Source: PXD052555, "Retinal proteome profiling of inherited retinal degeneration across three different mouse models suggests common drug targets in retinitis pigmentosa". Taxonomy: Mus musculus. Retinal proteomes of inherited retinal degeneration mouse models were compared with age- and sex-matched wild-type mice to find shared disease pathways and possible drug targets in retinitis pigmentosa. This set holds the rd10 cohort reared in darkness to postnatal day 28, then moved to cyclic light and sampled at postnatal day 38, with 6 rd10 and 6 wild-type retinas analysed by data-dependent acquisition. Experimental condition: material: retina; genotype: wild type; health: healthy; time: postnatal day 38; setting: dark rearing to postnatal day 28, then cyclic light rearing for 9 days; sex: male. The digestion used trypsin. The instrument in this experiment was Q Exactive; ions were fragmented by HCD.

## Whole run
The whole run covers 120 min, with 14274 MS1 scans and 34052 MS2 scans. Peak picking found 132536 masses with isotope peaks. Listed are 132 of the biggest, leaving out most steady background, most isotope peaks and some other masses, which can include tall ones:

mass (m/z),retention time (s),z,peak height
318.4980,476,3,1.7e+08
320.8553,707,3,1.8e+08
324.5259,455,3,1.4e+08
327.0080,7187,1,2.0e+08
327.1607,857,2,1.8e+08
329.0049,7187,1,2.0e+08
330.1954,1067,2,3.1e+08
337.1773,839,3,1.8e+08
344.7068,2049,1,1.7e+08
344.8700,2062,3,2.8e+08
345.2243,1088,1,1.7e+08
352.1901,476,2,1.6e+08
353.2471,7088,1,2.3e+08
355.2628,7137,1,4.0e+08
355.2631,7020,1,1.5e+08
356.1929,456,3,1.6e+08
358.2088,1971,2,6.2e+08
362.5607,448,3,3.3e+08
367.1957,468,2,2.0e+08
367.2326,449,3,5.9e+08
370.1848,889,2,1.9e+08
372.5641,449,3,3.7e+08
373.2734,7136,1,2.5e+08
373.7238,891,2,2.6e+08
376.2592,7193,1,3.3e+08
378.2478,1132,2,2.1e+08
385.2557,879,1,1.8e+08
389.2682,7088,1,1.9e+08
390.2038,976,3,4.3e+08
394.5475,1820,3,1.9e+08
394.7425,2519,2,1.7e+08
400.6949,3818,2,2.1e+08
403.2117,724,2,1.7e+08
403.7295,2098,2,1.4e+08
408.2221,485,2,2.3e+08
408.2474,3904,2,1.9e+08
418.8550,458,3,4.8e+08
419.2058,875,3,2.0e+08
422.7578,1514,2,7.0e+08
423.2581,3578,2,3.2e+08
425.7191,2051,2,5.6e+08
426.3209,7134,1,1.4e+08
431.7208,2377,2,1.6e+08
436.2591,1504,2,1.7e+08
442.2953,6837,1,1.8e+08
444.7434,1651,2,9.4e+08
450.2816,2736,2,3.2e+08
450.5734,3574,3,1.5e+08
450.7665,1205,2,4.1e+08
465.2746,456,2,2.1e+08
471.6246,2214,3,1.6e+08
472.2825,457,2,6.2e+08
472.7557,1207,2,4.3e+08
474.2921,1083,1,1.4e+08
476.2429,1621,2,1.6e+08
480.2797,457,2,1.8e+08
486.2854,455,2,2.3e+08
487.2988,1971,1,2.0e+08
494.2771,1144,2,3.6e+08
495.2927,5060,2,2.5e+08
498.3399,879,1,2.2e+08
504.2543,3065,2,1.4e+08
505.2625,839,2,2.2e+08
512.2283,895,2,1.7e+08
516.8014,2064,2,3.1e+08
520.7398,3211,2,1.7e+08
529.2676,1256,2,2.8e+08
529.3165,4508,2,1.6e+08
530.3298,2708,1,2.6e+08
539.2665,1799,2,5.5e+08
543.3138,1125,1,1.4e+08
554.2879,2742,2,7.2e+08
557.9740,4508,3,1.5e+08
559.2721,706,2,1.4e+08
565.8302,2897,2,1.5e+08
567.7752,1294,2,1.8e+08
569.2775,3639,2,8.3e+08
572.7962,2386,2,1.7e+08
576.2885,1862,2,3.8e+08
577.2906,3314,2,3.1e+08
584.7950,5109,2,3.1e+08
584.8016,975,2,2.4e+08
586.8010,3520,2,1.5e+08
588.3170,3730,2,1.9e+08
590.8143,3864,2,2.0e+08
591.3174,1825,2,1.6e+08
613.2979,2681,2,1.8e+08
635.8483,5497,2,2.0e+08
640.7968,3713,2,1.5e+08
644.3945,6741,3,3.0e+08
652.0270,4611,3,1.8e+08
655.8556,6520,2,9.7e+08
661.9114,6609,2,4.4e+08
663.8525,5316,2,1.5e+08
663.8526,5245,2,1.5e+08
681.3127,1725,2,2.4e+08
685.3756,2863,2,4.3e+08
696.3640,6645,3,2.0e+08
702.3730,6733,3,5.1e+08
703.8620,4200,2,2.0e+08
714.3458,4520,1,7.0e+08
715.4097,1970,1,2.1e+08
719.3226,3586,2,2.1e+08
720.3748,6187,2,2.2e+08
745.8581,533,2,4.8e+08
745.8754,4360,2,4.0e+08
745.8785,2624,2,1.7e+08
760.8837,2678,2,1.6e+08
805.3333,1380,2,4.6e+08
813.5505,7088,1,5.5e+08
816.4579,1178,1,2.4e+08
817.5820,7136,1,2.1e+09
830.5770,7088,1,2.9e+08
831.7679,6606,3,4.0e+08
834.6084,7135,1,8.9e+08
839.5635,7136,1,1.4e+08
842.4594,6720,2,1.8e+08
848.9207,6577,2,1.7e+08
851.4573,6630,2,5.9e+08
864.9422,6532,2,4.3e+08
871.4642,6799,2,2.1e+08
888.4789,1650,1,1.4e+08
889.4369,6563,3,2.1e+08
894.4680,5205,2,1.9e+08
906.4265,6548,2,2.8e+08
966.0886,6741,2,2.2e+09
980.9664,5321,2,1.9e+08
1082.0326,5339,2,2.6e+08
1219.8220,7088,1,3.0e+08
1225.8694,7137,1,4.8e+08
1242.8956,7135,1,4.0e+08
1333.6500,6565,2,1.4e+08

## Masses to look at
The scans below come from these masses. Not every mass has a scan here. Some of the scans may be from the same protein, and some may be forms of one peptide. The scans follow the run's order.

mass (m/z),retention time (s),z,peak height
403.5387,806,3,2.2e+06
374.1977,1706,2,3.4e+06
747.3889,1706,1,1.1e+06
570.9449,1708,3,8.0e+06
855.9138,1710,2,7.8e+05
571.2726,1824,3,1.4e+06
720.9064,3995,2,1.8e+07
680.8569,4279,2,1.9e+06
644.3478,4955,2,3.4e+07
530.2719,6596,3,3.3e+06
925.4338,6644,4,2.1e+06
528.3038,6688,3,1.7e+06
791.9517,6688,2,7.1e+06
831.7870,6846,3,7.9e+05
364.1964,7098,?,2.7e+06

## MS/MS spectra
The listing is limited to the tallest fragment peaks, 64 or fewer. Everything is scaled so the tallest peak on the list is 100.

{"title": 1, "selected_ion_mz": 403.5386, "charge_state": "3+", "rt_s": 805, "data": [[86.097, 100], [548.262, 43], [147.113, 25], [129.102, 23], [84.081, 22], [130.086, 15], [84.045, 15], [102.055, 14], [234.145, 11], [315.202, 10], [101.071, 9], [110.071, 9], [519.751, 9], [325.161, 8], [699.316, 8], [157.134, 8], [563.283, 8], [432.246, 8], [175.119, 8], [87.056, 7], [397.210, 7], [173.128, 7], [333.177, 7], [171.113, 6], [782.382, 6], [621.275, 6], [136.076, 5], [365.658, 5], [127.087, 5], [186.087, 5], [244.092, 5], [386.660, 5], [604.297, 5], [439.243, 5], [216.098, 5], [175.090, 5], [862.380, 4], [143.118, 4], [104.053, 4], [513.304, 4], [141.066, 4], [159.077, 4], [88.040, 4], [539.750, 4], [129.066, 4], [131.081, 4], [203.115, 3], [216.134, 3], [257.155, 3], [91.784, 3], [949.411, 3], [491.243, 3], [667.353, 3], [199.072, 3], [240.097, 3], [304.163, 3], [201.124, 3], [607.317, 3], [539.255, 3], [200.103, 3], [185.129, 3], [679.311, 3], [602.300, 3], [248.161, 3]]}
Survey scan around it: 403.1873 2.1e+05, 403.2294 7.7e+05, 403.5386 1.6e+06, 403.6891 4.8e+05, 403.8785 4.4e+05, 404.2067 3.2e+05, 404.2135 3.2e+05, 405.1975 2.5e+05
Likeliest peptide: IGGAQN[Deamidated]RNYSK (fair, 80%); else IGGAQNRN[Deamidated]YSK (speculative, 15%)
From: Macrophage migration inhibitory factor (Mif, P34884)
Assignments, assuming the first: y1 (147.11) | y2 (234.15) | y3 (397.21) | y5 (667.35) | y6 (782.38) | y8 2+ (491.24) | y9 2+ (519.75) | y10 2+ (548.26) | b2 (171.11) | y1-H2O (129.10) | y1-NH3 (130.09) | y2-H2O (216.13) | y10-H2O 2+ (539.26) | y10-NH3 2+ (539.75) | a2 (143.12) | int(GA) (129.07) | int(GGA) (186.09) | int(AQ) (200.10) | int(QN[Deamidated]-CO) (216.10) | int(QN[Deamidated]) (244.09) | immonium Q-NH3 (84.05) | immonium K-NH3 (84.08) | immonium L/I (86.10) | immonium N (87.06) | immonium Q (101.07) | immonium Y (136.08)

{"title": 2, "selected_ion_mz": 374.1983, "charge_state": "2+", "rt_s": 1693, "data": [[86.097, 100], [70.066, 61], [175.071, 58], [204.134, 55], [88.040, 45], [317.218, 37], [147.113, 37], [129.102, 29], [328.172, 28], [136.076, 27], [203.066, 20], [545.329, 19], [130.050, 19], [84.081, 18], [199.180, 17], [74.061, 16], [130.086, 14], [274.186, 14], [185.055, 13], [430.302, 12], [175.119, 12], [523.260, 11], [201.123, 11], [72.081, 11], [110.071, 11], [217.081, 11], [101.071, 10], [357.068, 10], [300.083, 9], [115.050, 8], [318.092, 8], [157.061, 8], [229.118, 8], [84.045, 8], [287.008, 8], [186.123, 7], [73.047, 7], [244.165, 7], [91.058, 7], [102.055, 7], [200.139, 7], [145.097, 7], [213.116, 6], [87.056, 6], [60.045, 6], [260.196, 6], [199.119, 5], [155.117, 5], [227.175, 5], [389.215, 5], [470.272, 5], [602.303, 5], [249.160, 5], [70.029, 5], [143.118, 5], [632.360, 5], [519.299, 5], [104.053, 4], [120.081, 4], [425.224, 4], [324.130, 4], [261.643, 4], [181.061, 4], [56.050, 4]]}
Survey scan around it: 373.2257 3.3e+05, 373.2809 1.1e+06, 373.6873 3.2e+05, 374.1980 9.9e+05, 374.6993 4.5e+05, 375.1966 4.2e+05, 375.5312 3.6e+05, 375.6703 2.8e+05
Likeliest peptide: DSDILGK (firm, 99%)
From: 10 kDa heat shock protein, mitochondrial (Hspe1, Q64433)
Assignments: y1 (147.11) | y2 (204.13) | y3 (317.22) | y4 (430.30) | y5 (545.33) | y6 (632.36) | b2 (203.07) | b3 (318.09) | y1-H2O (129.10) | y1-NH3 (130.09) | y2-H2O (186.12) | b2-H2O (185.06) | b3-H2O (300.08) | a1 (88.04) | a2 (175.07) | int(IL-CO) (199.18) | int(DI-CO) (201.12) | int(IL) (227.18) | int(DI) (229.12) | immonium S (60.05) | immonium K-NH3 (84.08) | immonium L/I (86.10)

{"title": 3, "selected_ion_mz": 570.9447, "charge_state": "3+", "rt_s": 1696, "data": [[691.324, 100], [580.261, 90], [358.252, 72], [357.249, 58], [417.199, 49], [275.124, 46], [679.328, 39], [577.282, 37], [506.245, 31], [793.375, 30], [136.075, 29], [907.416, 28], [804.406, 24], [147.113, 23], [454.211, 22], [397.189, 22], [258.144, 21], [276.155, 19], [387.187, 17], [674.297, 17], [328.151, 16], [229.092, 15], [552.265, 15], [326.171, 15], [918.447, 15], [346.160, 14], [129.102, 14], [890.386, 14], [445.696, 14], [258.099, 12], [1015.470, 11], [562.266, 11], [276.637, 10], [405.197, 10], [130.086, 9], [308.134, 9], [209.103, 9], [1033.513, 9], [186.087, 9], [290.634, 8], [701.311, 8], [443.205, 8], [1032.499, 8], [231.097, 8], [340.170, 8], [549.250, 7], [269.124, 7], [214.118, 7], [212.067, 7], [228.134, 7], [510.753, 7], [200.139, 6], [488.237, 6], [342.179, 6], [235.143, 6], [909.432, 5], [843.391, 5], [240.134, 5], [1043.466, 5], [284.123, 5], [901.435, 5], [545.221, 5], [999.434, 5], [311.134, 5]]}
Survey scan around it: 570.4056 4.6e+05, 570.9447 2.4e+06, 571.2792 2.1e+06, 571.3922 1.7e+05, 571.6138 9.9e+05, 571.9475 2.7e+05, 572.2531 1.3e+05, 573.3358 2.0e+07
Likeliest peptide: HHAAYVNNLNATEEK (firm, 99%)
From: Superoxide dismutase [Mn], mitochondrial (Sod2, P09671)
Assignments: y1 (147.11) | y2 (276.16) | y3 (405.20) | y4 (506.25) | y5 (577.28) | y6 (691.32) | y7 (804.41) | y8 (918.45) | y9 (1032.50) | b2 (275.12) | b3 (346.16) | b4 (417.20) | b4 2+ (209.10) | b5 (580.26) | b5 2+ (290.63) | b6 (679.33) | b6 2+ (340.17) | b7 (793.38) | b7 2+ (397.19) | b8 (907.42) | b8 2+ (454.21) | b9 2+ (510.75) | y1-H2O (129.10) | y1-NH3 (130.09) | y2-H2O (258.14) | y3-H2O (387.19) | y4-H2O (488.24) | y6-NH3 (674.30) | y9-NH3 (1015.47) | b3-H2O (328.15) | b8-NH3 (890.39) | b8-NH3 2+ (445.70) | a5 (552.27) | int(NA) (186.09) | int(NL-CO) (200.14) | int(VN) (214.12) | int(NL) (228.13) | int(NN) (229.09) | int(TE) (231.10) | int(NNL) (342.18) | int(HAAY) (443.21) | immonium Y (136.08)

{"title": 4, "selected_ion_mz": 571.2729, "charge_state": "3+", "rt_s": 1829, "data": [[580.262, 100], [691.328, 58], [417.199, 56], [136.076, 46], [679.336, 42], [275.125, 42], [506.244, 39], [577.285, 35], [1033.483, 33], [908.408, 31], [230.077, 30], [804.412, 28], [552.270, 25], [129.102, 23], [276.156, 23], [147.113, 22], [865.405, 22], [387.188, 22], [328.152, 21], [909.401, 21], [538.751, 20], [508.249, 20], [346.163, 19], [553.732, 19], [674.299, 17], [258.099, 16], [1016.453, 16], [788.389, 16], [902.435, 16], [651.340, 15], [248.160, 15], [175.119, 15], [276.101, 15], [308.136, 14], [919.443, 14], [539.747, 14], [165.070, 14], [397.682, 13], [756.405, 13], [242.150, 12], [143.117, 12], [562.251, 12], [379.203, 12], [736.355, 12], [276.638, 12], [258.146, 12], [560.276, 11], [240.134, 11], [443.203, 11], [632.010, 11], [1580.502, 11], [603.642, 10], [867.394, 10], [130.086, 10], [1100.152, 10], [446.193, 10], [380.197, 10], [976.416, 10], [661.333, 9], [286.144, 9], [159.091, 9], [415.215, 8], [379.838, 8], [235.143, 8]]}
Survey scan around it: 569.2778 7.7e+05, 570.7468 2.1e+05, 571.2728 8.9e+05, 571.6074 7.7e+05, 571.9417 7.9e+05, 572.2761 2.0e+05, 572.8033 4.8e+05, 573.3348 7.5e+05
Relative to scan 3, the neutral mass is about 0.98 Da heavier. Shared peaks include that scan's b5, b6, y1, y2, y4, y5, y6 and y7. Shifted by that mass: that scan's b8 to 908.41, y8 to 919.44, y9 to 1033.48.
Likeliest peptide: HHAAYVNN[Deamidated]LNATEEK (fair, 75%); else HHAAYVN[Deamidated]NLNATEEK (speculative, 20%)
From: Superoxide dismutase [Mn], mitochondrial (Sod2, P09671)
Assignments, assuming the first: y1 (147.11) | y2 (276.16) | y4 (506.24) | y5 (577.29) | y6 (691.33) | y7 (804.41) | y8 (919.44) | y9 (1033.48) | b2 (275.13) | b3 (346.16) | b4 (417.20) | b5 (580.26) | b6 (679.34) | b8 (908.41) | y1-H2O (129.10) | y1-NH3 (130.09) | y2-H2O (258.15) | y3-H2O (387.19) | y6-NH3 (674.30) | y9-NH3 (1016.45) | b3-H2O (328.15) | b5-H2O (562.25) | b6-H2O (661.33) | b8-NH3 2+ (446.19) | a5 (552.27) | a6 (651.34) | int(NN[Deamidated]) (230.08) | int(HAAY) (443.20) | immonium Y (136.08)

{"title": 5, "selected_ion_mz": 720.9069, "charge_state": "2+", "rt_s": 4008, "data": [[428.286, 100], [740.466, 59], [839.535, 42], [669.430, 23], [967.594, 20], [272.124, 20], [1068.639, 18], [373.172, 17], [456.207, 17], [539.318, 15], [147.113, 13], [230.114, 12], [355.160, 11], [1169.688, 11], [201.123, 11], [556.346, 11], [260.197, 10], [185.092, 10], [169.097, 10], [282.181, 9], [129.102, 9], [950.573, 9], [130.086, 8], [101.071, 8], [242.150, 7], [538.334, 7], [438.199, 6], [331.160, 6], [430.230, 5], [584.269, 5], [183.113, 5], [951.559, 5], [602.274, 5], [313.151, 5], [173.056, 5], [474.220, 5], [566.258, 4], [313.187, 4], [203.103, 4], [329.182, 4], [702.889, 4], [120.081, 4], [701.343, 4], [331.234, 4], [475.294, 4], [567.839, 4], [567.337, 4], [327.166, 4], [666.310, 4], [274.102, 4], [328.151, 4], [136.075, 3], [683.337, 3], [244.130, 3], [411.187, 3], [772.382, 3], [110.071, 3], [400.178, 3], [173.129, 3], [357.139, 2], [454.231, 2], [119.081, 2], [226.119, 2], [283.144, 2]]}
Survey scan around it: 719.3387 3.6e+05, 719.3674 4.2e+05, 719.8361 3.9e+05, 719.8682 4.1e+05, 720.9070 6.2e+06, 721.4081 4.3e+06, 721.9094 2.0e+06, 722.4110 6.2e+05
Likeliest peptide: GDVTTQVALQPALK (firm, 99%)
From: Superoxide dismutase [Mn], mitochondrial (Sod2, P09671)
Assignments: y1 (147.11) | y2 (260.20) | y3 (331.23) | y4 (428.29) | y5 (556.35) | y6 (669.43) | y7 (740.47) | y8 (839.54) | y9 (967.59) | y10 (1068.64) | y11 (1169.69) | b2 (173.06) | b3 (272.12) | b4 (373.17) | b5 (474.22) | b6 (602.27) | b7 (701.34) | b8 (772.38) | y1-H2O (129.10) | y1-NH3 (130.09) | y5-NH3 (539.32) | y9-NH3 (950.57) | b4-H2O (355.16) | b5-H2O (456.21) | b6-H2O (584.27) | b7-H2O (683.34) | a3 (244.13) | int(PA) (169.10) | int(VT-CO) (173.13) | int(VT-H2O) (183.11) | int(TT-H2O) (185.09) | int(VT) (201.12) | int(TT) (203.10) | int(QP) (226.12) | int(TQ) (230.11) | int(LQ) (242.15) | int(PAL) (282.18) | int(TTQ-H2O) (313.15) | int(ALQ) (313.19) | int(TQV) (329.18) | int(TTQ) (331.16) | int(VTTQ) (430.23) | immonium Q (101.07)

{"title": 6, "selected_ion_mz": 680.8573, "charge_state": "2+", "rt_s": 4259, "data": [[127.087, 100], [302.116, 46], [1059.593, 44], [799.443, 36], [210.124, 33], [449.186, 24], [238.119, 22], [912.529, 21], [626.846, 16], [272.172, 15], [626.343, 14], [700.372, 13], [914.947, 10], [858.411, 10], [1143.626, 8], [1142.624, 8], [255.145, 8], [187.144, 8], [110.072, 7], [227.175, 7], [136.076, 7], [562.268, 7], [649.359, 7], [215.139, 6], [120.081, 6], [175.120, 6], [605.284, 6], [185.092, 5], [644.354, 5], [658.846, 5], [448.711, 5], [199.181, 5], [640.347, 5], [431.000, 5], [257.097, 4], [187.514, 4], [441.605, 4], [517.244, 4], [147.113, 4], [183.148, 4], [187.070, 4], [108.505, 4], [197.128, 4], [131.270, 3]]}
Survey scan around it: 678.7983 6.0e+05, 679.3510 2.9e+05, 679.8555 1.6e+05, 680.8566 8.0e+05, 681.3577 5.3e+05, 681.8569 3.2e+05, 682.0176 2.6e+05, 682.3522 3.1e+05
Likeliest peptide: [Carbamidomethyl]-PM[Oxidation]FIVNTNVPR (fair, 75%); else [Carbamidomethyl]-P[Oxidation]MFIVNTNVPR (speculative, 10%); else another sequence or form (speculative, 15%)
From: Macrophage migration inhibitory factor (Mif, P34884)
Assignments, assuming the first: y1 (175.12) | y2 (272.17) | y6 (700.37) | y7 (799.44) | y8 (912.53) | y9 (1059.59) | b2 (302.12) | b3 (449.19) | b4 (562.27) | y2-NH3 (255.15) | y10-CH4SO (1142.62) | b2-CH4SO (238.12) | b7-H2O (858.41) | a1 (127.09) | int(VP) (197.13) | immonium F (120.08) | y10-CH4SO iso1 (1143.63)

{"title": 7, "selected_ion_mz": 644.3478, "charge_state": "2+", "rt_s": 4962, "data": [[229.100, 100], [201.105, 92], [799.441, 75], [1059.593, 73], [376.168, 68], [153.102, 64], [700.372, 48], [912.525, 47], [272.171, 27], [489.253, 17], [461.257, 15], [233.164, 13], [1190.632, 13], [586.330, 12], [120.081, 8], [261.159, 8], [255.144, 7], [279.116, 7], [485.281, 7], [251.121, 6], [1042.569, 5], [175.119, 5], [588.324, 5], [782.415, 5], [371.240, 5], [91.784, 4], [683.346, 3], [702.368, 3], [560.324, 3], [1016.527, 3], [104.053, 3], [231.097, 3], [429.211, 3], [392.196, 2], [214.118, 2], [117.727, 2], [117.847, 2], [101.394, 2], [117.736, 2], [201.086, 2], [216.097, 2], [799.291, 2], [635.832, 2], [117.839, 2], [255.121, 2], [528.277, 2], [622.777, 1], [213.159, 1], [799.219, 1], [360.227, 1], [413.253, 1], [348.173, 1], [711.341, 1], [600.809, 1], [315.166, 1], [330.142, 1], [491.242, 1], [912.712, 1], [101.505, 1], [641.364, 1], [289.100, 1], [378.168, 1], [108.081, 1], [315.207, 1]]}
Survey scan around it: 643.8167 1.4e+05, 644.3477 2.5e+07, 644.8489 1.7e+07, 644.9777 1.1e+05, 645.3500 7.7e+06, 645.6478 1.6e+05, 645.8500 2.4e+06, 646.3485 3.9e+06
Likeliest peptide: PMFIVNTNVPR (firm, 99%)
From: Macrophage migration inhibitory factor (Mif, P34884)
Assignments: y1 (175.12) | y2 (272.17) | y3 (371.24) | y4 (485.28) | y5 (586.33) | y6 (700.37) | y7 (799.44) | y8 (912.53) | y9 (1059.59) | y10 (1190.63) | b2 (229.10) | b3 (376.17) | b4 (489.25) | b5 (588.32) | b6 (702.37) | b9 (1016.53) | y2-NH3 (255.14) | y6-NH3 (683.35) | y7-NH3 (782.42) | y9-NH3 (1042.57) | a2 (201.11) | a3 (348.17) | a4 (461.26) | a5 (560.32) | precursor-NH3 2+ (635.83) | int(IV) (213.16) | int(VN) (214.12) | int(NT) (216.10) | int(FI-CO) (233.16) | int(MF-CO) (251.12) | int(FI) (261.16) | int(MF) (279.12) | int(VNT) (315.17) | int(NTN) (330.14) | int(FIV) (360.23) | int(MFI) (392.20) | int(VNTN) (429.21) | immonium M (104.05) | immonium F (120.08)

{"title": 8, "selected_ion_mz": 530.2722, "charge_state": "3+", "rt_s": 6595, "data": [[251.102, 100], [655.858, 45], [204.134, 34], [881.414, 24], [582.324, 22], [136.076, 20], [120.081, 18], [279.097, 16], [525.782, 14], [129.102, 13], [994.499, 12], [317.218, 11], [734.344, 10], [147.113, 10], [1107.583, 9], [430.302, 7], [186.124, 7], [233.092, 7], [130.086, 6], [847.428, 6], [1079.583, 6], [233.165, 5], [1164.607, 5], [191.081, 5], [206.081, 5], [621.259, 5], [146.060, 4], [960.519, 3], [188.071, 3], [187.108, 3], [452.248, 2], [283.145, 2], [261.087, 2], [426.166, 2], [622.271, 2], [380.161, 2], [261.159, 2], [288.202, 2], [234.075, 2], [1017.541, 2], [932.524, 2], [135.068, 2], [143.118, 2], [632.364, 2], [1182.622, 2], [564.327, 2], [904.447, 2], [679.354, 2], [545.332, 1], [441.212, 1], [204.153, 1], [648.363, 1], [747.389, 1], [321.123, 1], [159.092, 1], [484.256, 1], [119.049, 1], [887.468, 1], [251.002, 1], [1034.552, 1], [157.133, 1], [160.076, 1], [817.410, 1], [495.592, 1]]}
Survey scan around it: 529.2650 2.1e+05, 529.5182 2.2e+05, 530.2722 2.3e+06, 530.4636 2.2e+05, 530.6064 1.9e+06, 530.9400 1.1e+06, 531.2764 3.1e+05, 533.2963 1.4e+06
Against scan 2, the neutral mass is about 841.41 Da heavier. The peaks in common include scan 2's y1, y2, y3, y4, y5 and y6.
Likeliest peptide: DYFLFRDSDILGK (firm, 99%)
From: 10 kDa heat shock protein, mitochondrial (Hspe1, Q64433)
Assignments: y1 (147.11) | y2 (204.13) | y3 (317.22) | y4 (430.30) | y5 (545.33) | y6 (632.36) | y7 (747.39) | y8 2+ (452.25) | y9 2+ (525.78) | y10 2+ (582.32) | y11 2+ (655.86) | b2 (279.10) | b3 (426.17) | y1-H2O (129.10) | y1-NH3 (130.09) | y2-H2O (186.12) | y2-NH3 (187.11) | b2-H2O (261.09) | a2 (251.10) | int(FL-CO) (233.17) | int(FL) (261.16) | int(FLFR) (564.33) | immonium F (120.08) | immonium Y (136.08)

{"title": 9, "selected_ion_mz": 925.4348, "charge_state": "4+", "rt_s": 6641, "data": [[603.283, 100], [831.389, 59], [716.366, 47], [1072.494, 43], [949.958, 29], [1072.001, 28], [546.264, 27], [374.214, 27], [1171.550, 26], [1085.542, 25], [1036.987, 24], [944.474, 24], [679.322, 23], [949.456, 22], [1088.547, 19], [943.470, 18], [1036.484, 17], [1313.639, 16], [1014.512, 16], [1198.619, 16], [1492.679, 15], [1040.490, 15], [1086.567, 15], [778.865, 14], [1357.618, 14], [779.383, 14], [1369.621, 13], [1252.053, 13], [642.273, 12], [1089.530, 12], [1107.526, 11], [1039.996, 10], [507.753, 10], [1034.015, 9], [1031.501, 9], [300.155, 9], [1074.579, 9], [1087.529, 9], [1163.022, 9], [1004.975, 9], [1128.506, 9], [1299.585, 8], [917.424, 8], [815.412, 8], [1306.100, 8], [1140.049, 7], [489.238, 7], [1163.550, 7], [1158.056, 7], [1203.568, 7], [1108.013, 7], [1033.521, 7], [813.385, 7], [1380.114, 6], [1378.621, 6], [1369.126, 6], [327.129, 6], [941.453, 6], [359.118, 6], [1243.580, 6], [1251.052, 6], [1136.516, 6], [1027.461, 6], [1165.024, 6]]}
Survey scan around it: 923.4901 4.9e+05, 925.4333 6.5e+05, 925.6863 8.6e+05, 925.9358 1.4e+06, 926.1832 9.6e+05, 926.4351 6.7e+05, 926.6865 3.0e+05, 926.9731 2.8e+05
Likeliest peptide: ADLMDRLQAALDNEAGGRPAM[Oxidation]EPGN[Deamidated]GSLDLGGDAAGR (fair, 80%); else ADLMDRLQAALDNEAGGRP[Oxidation]AMEPGN[Deamidated]GSLDLGGDAAGR (speculative, 10%); else ADLMDRLQAALDNEAGGRPAMEP[Oxidation]GN[Deamidated]GSLDLGGDAAGR (speculative, 10%)
From: Heterogeneous nuclear ribonucleoprotein U (Hnrnpu, Q8VEK3)
Assignments, assuming the first: y4 (374.21) | y5 (489.24) | y6 (546.26) | y7 (603.28) | y8 (716.37) | y9 (831.39) | y10 (944.47) | y11 (1031.50) | y12 (1088.55) | y13 (1203.57) | y15 (1357.62) | y15 2+ (679.32) | y22 2+ (1036.48) | y23 2+ (1072.00) | y24 2+ (1136.52) | y26 2+ (1251.05) | y29 2+ (1378.62) | b3 (300.16) | b7 (815.41) | b8 (943.47) | b9 (1014.51) | b9 2+ (507.75) | b10 (1085.54) | b11 (1198.62) | b12 (1313.64) | b14 2+ (778.87) | b18 2+ (949.46) | b20 2+ (1033.52) | b22 2+ (1171.55) | b25 2+ (1306.10) | y9-H2O (813.39) | y22-H2O 2+ (1027.46) | y23-CH4SO 2+ (1040.00) | b22-NH3 2+ (1163.02) | b27-H2O 2+ (1369.13) | b27-NH3 2+ (1369.62) | int(PGN[Deamidated]G) (327.13) | int(DNE) (359.12) | b18 2+ iso1 (949.96) | b20 2+ iso1 (1034.02) | y22 2+ iso1 (1036.99) | y23-CH4SO 2+ iso1 (1040.49) | y23 2+ iso1 (1072.49)

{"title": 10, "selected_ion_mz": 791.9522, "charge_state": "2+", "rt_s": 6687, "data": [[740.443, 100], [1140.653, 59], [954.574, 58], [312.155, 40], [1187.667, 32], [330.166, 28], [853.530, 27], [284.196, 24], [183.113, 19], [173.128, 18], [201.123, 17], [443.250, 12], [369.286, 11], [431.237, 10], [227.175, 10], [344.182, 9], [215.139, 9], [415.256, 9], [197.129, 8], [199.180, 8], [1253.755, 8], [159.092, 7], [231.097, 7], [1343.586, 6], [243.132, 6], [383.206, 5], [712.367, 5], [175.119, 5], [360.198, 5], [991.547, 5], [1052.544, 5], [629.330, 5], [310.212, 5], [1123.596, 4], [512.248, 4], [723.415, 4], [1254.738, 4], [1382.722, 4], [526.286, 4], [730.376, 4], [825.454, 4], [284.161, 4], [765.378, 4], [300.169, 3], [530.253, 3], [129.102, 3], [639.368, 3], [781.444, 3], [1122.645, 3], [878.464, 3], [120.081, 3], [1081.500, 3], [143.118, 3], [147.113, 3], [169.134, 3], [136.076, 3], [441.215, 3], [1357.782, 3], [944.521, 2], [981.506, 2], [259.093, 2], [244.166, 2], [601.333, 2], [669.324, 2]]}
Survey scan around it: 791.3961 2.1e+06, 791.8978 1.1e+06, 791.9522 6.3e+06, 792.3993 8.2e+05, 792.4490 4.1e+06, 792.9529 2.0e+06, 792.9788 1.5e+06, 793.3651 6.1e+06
Likeliest peptide: VTEIWTLPLVAGQR (firm, 99%)
From: Retinol-binding protein 3 (Rbp3, P49194)
Assignments: y1 (175.12) | y3 (360.20) | y4 (431.24) | y7 (740.44) | y8 (853.53) | y9 (954.57) | y10 (1140.65) | b2 (201.12) | b3 (330.17) | b4 (443.25) | b5 (629.33) | b6 (730.38) | y7-NH3 (723.42) | y10-H2O (1122.65) | b2-H2O (183.11) | b3-H2O (312.16) | b6-H2O (712.37) | b7-H2O (825.45) | a2 (173.13) | a4 (415.26) | a5 (601.33) | int(TL-H2O) (197.13) | int(TL) (215.14) | int(TE) (231.10) | int(EI) (243.13) | int(LVA) (284.20) | int(IW) (300.17) | int(PLV) (310.21) | int(TEI) (344.18) | immonium W (159.09)
Likely interfering peptide: TVEEAAQLALDYMK, 2+, precursor 791.40. Ions: y1 (147.11) | y3 (441.22) | y5 (669.32) | y8 (981.51) | y9 (1052.54)

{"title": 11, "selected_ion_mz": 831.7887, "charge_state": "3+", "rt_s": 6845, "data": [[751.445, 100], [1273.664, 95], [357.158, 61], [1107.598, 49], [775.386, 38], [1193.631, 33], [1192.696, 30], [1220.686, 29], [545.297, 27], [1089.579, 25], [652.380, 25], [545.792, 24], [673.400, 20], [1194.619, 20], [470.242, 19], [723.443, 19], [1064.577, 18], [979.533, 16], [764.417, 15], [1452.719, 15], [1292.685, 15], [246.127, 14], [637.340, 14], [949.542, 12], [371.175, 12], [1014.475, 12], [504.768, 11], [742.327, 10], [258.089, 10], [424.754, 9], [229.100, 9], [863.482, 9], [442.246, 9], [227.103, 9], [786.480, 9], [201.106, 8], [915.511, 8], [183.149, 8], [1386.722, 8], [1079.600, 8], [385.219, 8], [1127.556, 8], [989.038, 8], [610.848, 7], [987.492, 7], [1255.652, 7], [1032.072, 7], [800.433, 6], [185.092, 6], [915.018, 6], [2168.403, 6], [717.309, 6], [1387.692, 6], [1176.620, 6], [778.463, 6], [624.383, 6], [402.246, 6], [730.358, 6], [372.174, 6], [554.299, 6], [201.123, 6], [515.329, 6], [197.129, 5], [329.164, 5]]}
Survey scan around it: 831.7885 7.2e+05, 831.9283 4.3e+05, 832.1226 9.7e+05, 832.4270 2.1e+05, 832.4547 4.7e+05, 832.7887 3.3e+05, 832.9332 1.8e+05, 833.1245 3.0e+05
Likeliest peptide: DRIPGIVPMQIPSPEVFEDLIK (firm, 99%)
From: Retinol-binding protein 3 (Rbp3, P49194)
Assignments: y6 (764.42) | y7 (863.48) | y9 (1089.58) | y9 2+ (545.30) | y10 (1176.62) | y11 (1273.66) | y11 2+ (637.34) | b3 (385.22) | b6 (652.38) | b7 (751.45) | b8 2+ (424.75) | b9 (979.53) | b10 (1107.60) | b10 2+ (554.30) | b11 (1220.69) | b11 2+ (610.85) | y11-H2O (1255.65) | b10-NH3 2+ (545.79) | a6 (624.38) | a10 (1079.60) | int(PS) (185.09) | int(VP) (197.13) | int(PM-CO) (201.11) | int(PE) (227.10) | int(PM) (229.10) | int(PMQ) (357.16) | int(PMQI) (470.24) | int(PEVFED) (717.31)

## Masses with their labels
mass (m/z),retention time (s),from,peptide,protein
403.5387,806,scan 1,IGGAQN[Deamidated]RNYSK (site uncertain),Mif
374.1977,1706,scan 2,DSDILGK,Hspe1
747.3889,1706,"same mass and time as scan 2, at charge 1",DSDILGK,Hspe1
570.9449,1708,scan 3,HHAAYVNNLNATEEK,Sod2
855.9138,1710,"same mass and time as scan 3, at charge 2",HHAAYVNNLNATEEK,Sod2
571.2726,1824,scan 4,HHAAYVNN[Deamidated]LNATEEK (site uncertain),Sod2
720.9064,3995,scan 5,GDVTTQVALQPALK,Sod2
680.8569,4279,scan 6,[Carbamidomethyl]-PM[Oxidation]FIVNTNVPR (site uncertain),Mif
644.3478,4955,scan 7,PMFIVNTNVPR,Mif
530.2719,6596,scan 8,DYFLFRDSDILGK,Hspe1
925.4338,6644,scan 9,ADLMDRLQAALDNEAGGRPAM[Oxidation]EPGN[Deamidated]GSLDLGGDAAGR (site uncertain),Hnrnpu
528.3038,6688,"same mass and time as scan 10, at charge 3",VTEIWTLPLVAGQR,Rbp3
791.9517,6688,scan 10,VTEIWTLPLVAGQR,Rbp3
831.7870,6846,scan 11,DRIPGIVPMQIPSPEVFEDLIK,Rbp3
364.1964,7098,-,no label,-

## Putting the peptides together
- Scans 1, 6 and 7: 2 peptides of Macrophage migration inhibitory factor (Mif, P34884). These scans cover residues 2-12 and 68-78 of its 115 residues.
- Scans 2 and 8: 2 peptides of 10 kDa heat shock protein, mitochondrial (Hspe1, Q64433). These scans cover residues 87-99 of its 102 residues.
- Scans 3, 4 and 5: 2 peptides of Superoxide dismutase [Mn], mitochondrial (Sod2, P09671). These scans cover residues 54-68 and 76-89 of its 222 residues.
- Scans 10 and 11: 2 peptides of Retinol-binding protein 3 (Rbp3, P49194). These scans cover residues 818-831 and 1007-1028 of its 1234 residues.